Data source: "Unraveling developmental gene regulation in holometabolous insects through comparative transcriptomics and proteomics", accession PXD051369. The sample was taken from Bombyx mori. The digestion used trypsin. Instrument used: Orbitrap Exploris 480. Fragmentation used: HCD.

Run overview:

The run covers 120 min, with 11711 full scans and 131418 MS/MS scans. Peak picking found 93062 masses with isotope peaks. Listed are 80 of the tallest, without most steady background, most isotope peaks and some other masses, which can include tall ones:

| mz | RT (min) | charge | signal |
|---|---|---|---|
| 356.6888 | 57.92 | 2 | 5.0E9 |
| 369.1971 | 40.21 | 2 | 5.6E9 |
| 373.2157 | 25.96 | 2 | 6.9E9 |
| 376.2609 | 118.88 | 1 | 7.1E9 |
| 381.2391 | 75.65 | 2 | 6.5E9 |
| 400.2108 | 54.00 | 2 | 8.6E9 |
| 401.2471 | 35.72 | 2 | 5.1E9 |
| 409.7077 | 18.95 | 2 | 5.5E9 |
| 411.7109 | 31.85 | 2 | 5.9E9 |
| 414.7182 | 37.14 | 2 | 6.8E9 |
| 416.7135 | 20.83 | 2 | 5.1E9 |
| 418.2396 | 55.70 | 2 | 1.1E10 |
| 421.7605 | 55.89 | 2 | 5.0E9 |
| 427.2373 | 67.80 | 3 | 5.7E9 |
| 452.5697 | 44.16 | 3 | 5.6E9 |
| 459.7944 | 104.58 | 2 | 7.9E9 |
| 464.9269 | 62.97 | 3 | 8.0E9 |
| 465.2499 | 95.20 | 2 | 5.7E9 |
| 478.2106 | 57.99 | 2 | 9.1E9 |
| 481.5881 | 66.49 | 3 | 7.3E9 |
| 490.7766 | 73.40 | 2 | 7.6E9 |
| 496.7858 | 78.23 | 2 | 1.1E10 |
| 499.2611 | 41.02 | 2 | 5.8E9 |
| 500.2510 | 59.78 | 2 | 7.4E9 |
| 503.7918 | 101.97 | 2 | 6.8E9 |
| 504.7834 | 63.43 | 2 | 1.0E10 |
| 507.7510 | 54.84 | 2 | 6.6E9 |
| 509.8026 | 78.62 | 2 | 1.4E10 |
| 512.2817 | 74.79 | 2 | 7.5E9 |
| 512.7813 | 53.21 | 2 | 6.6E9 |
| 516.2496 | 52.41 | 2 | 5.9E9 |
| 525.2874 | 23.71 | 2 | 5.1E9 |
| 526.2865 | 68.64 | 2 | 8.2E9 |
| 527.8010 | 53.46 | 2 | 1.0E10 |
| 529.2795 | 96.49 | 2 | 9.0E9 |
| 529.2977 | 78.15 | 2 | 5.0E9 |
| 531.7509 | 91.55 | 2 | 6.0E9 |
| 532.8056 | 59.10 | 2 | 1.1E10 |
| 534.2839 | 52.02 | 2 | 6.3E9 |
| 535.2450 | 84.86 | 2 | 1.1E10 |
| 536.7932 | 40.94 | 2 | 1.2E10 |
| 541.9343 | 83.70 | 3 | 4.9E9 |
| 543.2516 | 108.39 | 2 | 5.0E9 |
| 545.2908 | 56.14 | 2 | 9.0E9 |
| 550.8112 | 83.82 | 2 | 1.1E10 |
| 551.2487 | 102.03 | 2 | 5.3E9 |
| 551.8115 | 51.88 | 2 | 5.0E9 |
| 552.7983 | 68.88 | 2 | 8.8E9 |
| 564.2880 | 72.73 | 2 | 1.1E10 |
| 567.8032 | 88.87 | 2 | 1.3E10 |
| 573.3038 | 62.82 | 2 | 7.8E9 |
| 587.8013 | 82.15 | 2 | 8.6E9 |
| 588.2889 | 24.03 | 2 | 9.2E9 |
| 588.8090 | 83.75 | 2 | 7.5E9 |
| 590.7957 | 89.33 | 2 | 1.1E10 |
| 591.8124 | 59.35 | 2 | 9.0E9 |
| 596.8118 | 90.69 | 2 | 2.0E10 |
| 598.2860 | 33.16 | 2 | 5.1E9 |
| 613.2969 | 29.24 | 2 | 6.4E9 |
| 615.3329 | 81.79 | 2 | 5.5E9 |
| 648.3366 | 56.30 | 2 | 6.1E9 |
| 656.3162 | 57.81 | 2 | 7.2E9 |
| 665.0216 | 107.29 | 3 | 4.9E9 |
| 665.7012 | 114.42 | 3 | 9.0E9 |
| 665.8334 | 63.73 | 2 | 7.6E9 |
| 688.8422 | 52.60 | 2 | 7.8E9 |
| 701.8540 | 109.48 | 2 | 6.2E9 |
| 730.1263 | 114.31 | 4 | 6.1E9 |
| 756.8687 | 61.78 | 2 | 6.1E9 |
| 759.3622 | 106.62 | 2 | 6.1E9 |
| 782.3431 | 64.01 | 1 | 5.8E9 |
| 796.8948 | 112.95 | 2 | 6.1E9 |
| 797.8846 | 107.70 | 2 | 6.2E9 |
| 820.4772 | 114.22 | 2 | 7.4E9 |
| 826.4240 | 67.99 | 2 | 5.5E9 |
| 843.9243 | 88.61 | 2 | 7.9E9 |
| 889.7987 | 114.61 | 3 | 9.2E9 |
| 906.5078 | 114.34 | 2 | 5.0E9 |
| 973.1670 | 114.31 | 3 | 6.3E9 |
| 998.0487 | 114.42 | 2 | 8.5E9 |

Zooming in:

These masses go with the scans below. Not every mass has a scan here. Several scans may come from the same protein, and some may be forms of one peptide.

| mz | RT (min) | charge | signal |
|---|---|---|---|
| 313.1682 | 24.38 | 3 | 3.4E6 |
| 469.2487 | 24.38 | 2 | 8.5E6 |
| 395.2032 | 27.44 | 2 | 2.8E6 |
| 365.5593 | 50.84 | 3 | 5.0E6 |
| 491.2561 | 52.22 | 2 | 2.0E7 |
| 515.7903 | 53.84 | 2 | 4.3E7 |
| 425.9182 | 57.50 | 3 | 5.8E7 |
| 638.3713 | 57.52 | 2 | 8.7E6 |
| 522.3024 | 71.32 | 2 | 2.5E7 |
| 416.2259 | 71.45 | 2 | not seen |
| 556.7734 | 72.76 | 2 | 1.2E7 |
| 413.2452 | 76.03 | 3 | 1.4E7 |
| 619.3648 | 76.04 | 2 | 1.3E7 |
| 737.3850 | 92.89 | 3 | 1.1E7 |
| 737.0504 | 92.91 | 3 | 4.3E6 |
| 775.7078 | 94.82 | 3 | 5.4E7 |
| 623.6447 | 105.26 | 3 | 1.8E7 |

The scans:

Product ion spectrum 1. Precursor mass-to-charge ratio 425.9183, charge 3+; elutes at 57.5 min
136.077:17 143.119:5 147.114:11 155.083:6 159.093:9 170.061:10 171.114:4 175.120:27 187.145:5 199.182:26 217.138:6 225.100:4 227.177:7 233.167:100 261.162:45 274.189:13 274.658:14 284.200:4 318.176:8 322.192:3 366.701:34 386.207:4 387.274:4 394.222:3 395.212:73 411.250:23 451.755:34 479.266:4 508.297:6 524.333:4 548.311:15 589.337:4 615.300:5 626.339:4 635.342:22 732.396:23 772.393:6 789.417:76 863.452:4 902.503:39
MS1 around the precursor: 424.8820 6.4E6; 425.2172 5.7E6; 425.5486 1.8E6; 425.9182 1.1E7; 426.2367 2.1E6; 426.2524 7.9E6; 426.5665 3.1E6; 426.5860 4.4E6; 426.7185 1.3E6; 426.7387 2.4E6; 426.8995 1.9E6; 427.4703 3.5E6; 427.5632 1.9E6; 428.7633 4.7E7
Possible identities:
- IFILGPSHHVR 0.99
Explained peaks:
mz,ion
143.119,int. LG-CO
155.083,int. GP
171.114,int. LG
175.120,y1
199.182,int. IL-CO
225.100,int. SH
227.177,int. IL
233.167,a2
261.162,b2
274.189,y2
274.658,y4++
284.200,int. ILG
318.176,y5++
366.701,y6++
386.207,y7-H2O++
394.222,y3-NH3
395.212,y7++
411.250,y3
451.755,y8++
508.297,y9++
548.311,y4
635.342,y5
732.396,y6
772.393,y7-NH3
789.417,y7
902.503,y8

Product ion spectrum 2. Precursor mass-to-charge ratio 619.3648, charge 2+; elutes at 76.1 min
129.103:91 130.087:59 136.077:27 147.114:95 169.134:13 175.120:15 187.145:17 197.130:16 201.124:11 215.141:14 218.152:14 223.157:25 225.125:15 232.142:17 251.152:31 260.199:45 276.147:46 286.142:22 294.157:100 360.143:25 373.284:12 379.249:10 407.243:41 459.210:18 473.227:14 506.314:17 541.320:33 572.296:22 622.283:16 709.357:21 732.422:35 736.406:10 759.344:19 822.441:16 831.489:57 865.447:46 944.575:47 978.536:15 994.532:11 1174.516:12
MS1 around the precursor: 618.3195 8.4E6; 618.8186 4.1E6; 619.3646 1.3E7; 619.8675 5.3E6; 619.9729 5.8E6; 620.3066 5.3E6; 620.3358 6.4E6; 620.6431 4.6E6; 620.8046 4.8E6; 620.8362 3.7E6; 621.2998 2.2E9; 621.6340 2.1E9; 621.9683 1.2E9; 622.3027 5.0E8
Possible identities:
- GVHLVTEEILK 0.99
Explained peaks:
mz,ion
129.103,a2
130.087,y1-NH3
147.114,y1
201.124,int. VT
223.157,int. HL-CO
251.152,int. HL
260.199,y2
276.147,b3-H2O
294.157,b3
360.143,int. TEE
373.284,y3
379.249,a4
407.243,b4
459.210,int. VTEE
473.227,int. TEEI
506.314,b5
541.320,y9++
732.422,y6
736.406,b7
831.489,y7
865.447,b8
944.575,y8
978.536,b9

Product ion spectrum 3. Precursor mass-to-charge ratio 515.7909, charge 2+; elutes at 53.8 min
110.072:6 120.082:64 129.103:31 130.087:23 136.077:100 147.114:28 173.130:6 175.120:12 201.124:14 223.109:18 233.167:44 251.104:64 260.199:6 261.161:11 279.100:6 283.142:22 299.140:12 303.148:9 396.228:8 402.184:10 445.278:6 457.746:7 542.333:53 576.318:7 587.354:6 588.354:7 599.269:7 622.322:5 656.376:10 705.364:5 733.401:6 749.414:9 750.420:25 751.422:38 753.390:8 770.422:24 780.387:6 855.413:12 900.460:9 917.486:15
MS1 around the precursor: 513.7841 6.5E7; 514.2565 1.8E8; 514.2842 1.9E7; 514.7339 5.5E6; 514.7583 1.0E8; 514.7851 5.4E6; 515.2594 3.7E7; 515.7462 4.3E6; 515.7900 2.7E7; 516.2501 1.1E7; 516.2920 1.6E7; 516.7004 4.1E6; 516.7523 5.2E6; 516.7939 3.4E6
Possible identities:
- IFNNPGQLK 0.99
Explained peaks:
mz,ion
120.082,immonium F
129.103,y1-H2O
130.087,y1-NH3
147.114,y1
233.167,a2
260.199,y2
261.161,b2
283.142,int. PGQ
396.228,int. PGQL
445.278,y4
542.333,y5
656.376,y6
753.390,y7-NH3
770.422,y7
900.460,y8-NH3
917.486,y8

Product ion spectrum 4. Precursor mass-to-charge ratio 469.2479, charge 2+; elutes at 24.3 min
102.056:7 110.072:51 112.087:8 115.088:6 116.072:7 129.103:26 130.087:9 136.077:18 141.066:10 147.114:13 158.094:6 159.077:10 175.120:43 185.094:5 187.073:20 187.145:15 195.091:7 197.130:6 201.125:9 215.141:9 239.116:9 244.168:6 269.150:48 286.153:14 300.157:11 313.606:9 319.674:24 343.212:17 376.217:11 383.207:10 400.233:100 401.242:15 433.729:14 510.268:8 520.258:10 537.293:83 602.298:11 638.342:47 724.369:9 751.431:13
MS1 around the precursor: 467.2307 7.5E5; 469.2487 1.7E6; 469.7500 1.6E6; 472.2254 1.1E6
Possible identities:
- ADLTHGPAR 0.99
Explained peaks:
mz,ion
110.072,immonium H
112.087,immonium R-NH3
158.094,y1-NH3
159.077,a2
175.120,y1
187.073,b2
187.145,int. LT-CO
197.130,int. LT-H2O
215.141,int. LT
239.116,int. TH
269.150,y5++
300.157,b3
319.674,y6++
343.212,y3
376.217,y7++
383.207,y4-NH3
400.233,y4
433.729,y8++
520.258,b5-H2O
537.293,y5
638.342,y6
751.431,y7

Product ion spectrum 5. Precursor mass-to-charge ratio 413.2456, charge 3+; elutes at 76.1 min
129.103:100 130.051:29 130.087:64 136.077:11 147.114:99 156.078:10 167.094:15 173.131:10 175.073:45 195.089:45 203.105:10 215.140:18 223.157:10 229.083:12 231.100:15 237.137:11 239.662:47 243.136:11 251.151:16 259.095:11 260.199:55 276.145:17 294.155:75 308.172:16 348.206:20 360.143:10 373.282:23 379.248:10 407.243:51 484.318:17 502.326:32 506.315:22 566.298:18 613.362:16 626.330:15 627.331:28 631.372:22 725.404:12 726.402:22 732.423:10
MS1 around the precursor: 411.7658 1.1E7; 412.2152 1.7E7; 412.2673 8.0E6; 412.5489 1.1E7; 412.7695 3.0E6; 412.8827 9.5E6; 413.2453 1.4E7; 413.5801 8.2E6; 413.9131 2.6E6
The same neutral mass as scan 2, at another charge and at about the same time. Shared peaks include that scan's b3, b4, b5, y1, y2, y3 and y6.
Possible identities:
- GVHLVTEEILK 0.99
Explained peaks:
mz,ion
129.103,a2
130.087,y1-NH3
147.114,y1
203.105,int. TE-CO
215.140,int. EI-CO
223.157,int. HL-CO
231.100,int. TE
237.137,int. VH
243.136,int. EI
251.151,int. HL
259.095,int. EE
260.199,y2
276.145,b3-H2O
294.155,b3
360.143,int. TEE
373.282,y3
379.248,a4
407.243,b4
484.318,y4-H2O
502.326,y4
506.315,b5
613.362,y5-H2O
631.372,y5
732.423,y6

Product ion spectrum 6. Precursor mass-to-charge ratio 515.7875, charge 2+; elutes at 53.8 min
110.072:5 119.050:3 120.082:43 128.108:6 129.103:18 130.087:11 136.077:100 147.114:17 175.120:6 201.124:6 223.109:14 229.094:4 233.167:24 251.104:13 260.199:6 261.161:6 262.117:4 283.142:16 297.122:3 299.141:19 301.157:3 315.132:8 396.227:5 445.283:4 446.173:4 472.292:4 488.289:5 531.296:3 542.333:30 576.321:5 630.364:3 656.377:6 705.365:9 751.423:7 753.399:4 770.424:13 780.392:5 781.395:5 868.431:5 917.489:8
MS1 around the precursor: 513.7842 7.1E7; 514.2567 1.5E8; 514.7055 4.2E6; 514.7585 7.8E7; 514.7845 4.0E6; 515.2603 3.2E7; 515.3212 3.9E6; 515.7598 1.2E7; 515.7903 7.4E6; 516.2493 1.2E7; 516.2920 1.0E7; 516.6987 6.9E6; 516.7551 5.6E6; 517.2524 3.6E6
The same precursor as scan 3 and at about the same time. The peaks in common include that scan's b2, y1, y2, y4, y5, y6, y7 and y8.
Possible identities:
- IFNNPGQLK 0.90
Explained peaks:
mz,ion
120.082,immonium F
129.103,y1-H2O
130.087,y1-NH3
147.114,y1
233.167,a2
260.199,y2
261.161,b2
283.142,int. PGQ
396.227,int. PGQL
445.283,y4
542.333,y5
656.377,y6
753.399,y7-NH3
770.424,y7
917.489,y8

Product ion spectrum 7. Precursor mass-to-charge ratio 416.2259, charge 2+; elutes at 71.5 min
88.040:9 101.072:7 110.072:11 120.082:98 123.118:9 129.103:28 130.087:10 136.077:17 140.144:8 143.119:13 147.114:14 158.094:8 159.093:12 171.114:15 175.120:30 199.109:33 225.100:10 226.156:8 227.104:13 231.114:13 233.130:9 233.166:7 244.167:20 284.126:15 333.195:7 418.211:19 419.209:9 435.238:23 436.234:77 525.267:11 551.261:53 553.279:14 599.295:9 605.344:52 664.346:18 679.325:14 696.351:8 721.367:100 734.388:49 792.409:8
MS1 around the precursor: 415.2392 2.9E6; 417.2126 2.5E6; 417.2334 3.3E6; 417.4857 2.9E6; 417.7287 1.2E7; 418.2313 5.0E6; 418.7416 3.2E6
Possible identities:
- PEGLPYR 0.99
Explained peaks:
mz,ion
136.077,immonium Y
158.094,y1-NH3
175.120,y1
199.109,a2
227.104,b2
284.126,b3
418.211,y3-NH3
435.238,y3
605.344,y5
734.388,y6

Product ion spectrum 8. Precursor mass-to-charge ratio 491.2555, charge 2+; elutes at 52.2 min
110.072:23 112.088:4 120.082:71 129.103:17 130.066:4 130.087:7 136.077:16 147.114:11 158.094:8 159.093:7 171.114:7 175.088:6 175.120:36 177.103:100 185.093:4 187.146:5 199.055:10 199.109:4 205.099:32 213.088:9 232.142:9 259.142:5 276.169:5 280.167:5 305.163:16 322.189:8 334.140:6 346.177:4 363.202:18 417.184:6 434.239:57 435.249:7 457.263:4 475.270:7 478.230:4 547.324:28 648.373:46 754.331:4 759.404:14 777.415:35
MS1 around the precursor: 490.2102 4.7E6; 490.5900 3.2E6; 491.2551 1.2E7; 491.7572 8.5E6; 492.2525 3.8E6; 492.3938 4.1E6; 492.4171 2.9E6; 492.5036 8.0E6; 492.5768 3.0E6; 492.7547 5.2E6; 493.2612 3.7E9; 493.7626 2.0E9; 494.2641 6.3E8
Possible identities:
- GFETIASTR 0.99
Explained peaks:
mz,ion
112.088,immonium R-NH3
120.082,immonium F
158.094,y1-NH3
175.120,y1
177.103,a2
205.099,b2
259.142,y2-NH3
276.169,y2
334.140,b3
346.177,y3-NH3
363.202,y3
417.184,b4-H2O
434.239,y4
547.324,y5
648.373,y6
759.404,y7-H2O
777.415,y7

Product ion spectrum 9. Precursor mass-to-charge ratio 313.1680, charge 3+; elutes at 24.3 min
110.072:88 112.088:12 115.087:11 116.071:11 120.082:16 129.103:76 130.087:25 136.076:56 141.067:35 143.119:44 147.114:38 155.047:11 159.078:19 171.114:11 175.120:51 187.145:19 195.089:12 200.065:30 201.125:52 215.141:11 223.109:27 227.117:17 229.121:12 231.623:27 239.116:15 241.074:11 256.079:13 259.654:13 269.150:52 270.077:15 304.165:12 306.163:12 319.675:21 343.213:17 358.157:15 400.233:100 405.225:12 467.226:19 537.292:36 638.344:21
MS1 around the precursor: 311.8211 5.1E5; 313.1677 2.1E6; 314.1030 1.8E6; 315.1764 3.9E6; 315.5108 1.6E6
The same neutral mass as scan 4, at another charge and at about the same time. The peaks in common include scan 4's y1, y3, y4, y5, y5++, y6 and y6++.
Possible identities:
- ADLTHGPAR 0.99
Explained peaks:
mz,ion
110.072,immonium H
112.088,immonium R-NH3
159.078,a2
175.120,y1
269.150,y5++
319.675,y6++
343.213,y3
400.233,y4
467.226,int. DLTH
537.292,y5
638.344,y6

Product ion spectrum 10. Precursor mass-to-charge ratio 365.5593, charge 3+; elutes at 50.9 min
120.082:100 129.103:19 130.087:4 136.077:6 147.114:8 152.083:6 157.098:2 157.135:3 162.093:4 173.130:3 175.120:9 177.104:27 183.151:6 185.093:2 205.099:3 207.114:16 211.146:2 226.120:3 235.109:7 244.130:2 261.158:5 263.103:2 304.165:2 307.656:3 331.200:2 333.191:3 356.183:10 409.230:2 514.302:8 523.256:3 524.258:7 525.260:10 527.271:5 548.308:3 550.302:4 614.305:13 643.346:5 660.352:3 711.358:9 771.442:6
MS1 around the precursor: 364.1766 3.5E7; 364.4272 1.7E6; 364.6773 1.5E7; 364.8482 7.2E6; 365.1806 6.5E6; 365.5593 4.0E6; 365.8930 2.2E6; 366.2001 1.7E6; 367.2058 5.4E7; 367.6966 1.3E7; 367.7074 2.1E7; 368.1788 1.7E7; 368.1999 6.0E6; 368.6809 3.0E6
Possible identities:
- IPLKEPIER 0.90
Explained peaks:
mz,ion
175.120,y1
183.151,a2
211.146,b2
304.165,y2
331.200,b6-NH3++
514.302,y4
643.346,y5
771.442,y6
Apparently also in the isolation window: FSFPSGHASR, 3+, precursor 364.85. Ions: b2 235.109, y3 333.191, y5 527.271, y6 614.305, y7 711.358

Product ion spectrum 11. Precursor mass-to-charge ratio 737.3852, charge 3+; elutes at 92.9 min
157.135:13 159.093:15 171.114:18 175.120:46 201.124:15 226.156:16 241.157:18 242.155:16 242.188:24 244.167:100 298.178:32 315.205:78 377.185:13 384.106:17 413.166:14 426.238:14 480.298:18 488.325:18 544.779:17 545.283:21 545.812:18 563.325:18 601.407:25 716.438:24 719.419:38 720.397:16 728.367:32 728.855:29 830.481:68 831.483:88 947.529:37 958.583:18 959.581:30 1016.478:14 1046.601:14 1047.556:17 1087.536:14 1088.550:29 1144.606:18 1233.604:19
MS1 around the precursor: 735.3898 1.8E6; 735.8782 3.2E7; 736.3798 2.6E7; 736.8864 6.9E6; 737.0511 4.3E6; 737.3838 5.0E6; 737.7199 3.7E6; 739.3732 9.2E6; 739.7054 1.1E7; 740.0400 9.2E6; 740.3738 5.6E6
Possible identities:
- IKPGEESQM(+15.99)FVDIGVYGVPK as its M+1 isotope 0.50
- IKP(+15.99)GEESQMFVDIGVYGVPK as its M+1 isotope 0.40
Explained peaks (top candidate):
mz,ion
226.156,y2-H2O
242.188,b2
244.167,y2
377.185,int. GVYG
563.325,y5
719.419,y7
947.529,y9
1016.478,b9
1046.601,y10

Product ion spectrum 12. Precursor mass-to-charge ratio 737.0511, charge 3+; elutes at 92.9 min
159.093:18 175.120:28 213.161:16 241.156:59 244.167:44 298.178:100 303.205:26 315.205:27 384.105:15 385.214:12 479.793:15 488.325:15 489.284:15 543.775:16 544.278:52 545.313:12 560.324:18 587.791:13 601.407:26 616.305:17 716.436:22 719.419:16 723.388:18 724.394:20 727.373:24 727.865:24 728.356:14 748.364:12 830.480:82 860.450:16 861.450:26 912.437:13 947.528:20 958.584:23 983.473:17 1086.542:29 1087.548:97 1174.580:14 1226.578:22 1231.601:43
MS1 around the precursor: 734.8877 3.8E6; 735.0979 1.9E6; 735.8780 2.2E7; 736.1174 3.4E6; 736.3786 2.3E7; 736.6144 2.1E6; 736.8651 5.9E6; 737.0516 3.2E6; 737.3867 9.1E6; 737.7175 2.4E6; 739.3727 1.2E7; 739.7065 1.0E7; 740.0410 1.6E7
Possible identities:
- IKPGEESQM(+15.99)FVDIGVYGVPK 0.60
- something else 0.40
Explained peaks:
mz,ion
244.167,y2
719.419,y7
947.528,y9
983.473,b18++

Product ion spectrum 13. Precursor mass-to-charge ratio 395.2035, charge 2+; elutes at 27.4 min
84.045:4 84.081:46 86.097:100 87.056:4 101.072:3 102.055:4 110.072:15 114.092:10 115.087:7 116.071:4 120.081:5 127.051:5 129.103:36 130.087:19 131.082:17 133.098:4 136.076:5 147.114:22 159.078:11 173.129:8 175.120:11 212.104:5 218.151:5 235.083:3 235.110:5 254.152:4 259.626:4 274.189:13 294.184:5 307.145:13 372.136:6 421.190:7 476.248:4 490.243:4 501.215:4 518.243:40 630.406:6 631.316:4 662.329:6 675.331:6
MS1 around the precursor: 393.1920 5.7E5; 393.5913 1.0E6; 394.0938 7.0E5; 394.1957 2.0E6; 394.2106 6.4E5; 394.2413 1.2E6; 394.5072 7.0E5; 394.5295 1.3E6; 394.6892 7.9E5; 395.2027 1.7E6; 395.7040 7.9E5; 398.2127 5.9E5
Possible identities:
- ASLPNC(+57.02)K 0.99
Explained peaks:
mz,ion
84.081,immonium K-NH3
86.097,immonium L/I
87.056,immonium N
129.103,y1-H2O
130.087,y1-NH3
131.082,a2
147.114,y1
159.078,b2
212.104,int. PN
254.152,b3-H2O
259.626,y4++
307.145,y2
372.136,int. PNC(+57.02)
421.190,y3
501.215,y4-NH3
518.243,y4

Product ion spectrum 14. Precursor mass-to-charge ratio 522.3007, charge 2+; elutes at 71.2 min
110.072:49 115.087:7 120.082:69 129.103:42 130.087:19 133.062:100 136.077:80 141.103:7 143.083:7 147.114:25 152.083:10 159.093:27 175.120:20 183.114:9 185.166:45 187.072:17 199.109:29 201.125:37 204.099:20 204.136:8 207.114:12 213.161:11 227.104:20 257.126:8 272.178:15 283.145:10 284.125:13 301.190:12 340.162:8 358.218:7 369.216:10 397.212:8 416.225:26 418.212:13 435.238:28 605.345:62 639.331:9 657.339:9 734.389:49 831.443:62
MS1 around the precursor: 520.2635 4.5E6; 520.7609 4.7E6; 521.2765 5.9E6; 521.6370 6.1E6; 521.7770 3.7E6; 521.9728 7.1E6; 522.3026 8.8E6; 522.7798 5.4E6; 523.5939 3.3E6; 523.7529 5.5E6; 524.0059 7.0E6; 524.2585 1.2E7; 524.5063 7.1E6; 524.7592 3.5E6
Against scan 7, the neutral mass is about 212.15 Da heavier. Shared peaks include scan 7's y1, y3, y5 and y6.
Possible identities:
- IVPEGLPYR 0.99
Explained peaks:
mz,ion
136.077,immonium Y
175.120,y1
185.166,a2
213.161,b2
284.125,int. PEG
397.212,int. PEGL
416.225,y7++
418.212,y3-NH3
435.238,y3
605.345,y5
734.389,y6
831.443,y7

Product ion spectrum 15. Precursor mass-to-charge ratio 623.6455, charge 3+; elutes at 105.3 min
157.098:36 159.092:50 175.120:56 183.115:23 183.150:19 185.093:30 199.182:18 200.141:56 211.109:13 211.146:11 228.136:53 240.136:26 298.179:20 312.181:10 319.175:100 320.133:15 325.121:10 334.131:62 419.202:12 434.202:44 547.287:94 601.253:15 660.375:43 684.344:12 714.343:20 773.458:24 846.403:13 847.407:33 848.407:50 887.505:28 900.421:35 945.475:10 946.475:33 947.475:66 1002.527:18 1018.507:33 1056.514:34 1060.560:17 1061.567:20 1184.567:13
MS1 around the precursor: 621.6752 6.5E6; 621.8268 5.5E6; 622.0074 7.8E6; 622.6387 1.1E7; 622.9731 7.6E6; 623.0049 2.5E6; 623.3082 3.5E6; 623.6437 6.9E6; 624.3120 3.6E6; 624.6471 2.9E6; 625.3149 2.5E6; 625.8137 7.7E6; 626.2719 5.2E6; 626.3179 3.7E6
Possible identities:
- LNLGTWQGVWLC(+57.02)EHR 0.90
Explained peaks:
mz,ion
159.092,immonium W
175.120,y1
200.141,a2
211.109,b2-NH3
228.136,b2
312.181,y2
601.253,y4
714.343,y5
900.421,y6
1056.514,y8
1184.567,y9

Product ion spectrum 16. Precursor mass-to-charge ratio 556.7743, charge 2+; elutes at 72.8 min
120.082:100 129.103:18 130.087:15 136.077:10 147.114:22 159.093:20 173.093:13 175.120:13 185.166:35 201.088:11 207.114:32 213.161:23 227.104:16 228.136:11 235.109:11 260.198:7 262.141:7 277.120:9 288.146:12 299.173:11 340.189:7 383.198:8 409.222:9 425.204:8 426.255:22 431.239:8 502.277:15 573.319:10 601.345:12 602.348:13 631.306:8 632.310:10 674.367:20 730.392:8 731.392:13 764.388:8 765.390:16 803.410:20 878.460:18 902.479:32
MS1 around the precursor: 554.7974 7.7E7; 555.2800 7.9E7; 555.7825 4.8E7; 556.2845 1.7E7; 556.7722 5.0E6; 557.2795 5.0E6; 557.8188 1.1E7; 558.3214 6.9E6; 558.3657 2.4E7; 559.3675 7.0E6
Possible identities:
- EAFPEIYDK as its M+1 isotope 0.85
- something else 0.15
Explained peaks:
mz,ion
120.082,immonium F
129.103,y1-H2O
130.087,y1-NH3
136.077,immonium Y
147.114,y1
173.093,a2
201.088,b2
262.141,y2
340.189,int. PEI
425.204,y3
764.388,y6
765.390,y6 iso1

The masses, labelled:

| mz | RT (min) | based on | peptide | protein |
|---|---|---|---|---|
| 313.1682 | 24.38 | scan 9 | ADLTHGPAR | Protein MEMO1 (A0A8R2AJF4) |
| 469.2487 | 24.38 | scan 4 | ADLTHGPAR | Protein MEMO1 (A0A8R2AJF4) |
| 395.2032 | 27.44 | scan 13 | ASLPNC(+57.02)K | Delta(24)-sterol reductase (A0A8R2AHW6) |
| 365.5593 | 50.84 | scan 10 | IPLKEPIER | BAT2 N-terminal domain-containing protein (A0A8R2R4Q4) |
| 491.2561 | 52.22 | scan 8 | GFETIASTR | Delta(24)-sterol reductase (A0A8R2AHW6) |
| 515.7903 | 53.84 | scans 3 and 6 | IFNNPGQLK | Delta(24)-sterol reductase (A0A8R2AHW6) |
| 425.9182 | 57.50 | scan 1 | IFILGPSHHVR | Protein MEMO1 (A0A8R2AJF4) |
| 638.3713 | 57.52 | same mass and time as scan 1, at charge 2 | IFILGPSHHVR | Protein MEMO1 (A0A8R2AJF4) |
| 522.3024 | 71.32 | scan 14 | IVPEGLPYR | Uncharacterized protein (A0A8R1WL46) |
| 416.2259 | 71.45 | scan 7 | PEGLPYR | Uncharacterized protein (A0A8R1WL46) |
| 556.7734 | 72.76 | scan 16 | EAFPEIYDK as its M+1 isotope | Delta(24)-sterol reductase (A0A8R2AHW6) |
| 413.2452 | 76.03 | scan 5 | GVHLVTEEILK | Uncharacterized protein (A0A8R1WL46) |
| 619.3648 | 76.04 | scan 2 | GVHLVTEEILK | Uncharacterized protein (A0A8R1WL46) |
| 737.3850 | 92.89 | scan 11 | IKPGEESQM(+15.99)FVDIGVYGVPK as its M+1 isotope (site uncertain) | Delta(24)-sterol reductase (A0A8R2AHW6) |
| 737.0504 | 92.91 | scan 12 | IKPGEESQM(+15.99)FVDIGVYGVPK (uncertain) | Delta(24)-sterol reductase (A0A8R2AHW6), if the peptide is right |
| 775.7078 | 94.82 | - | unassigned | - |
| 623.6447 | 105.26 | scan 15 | LNLGTWQGVWLC(+57.02)EHR | Uncharacterized protein (A0A8R1WL46) |

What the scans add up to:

- Scans 1, 4 and 9: 2 peptides of Protein MEMO1 (A0A8R2AJF4). These scans cover residues 31-39 and 70-80 of its 295 residues.
- Scans 2, 5, 7, 14 and 15: 4 peptides of Uncharacterized protein (101738183, A0A8R1WL46). These scans cover residues 26-36, 81-89 and 120-134 of its 165 residues.
- Scans 3, 6, 8, 11, 13 and 16: 5 peptides of Delta(24)-sterol reductase (101738979, A0A8R2AHW6). These scans cover residues 405-433, 436-444 and 484-499 of its 506 residues. Scan 12 may belong here too.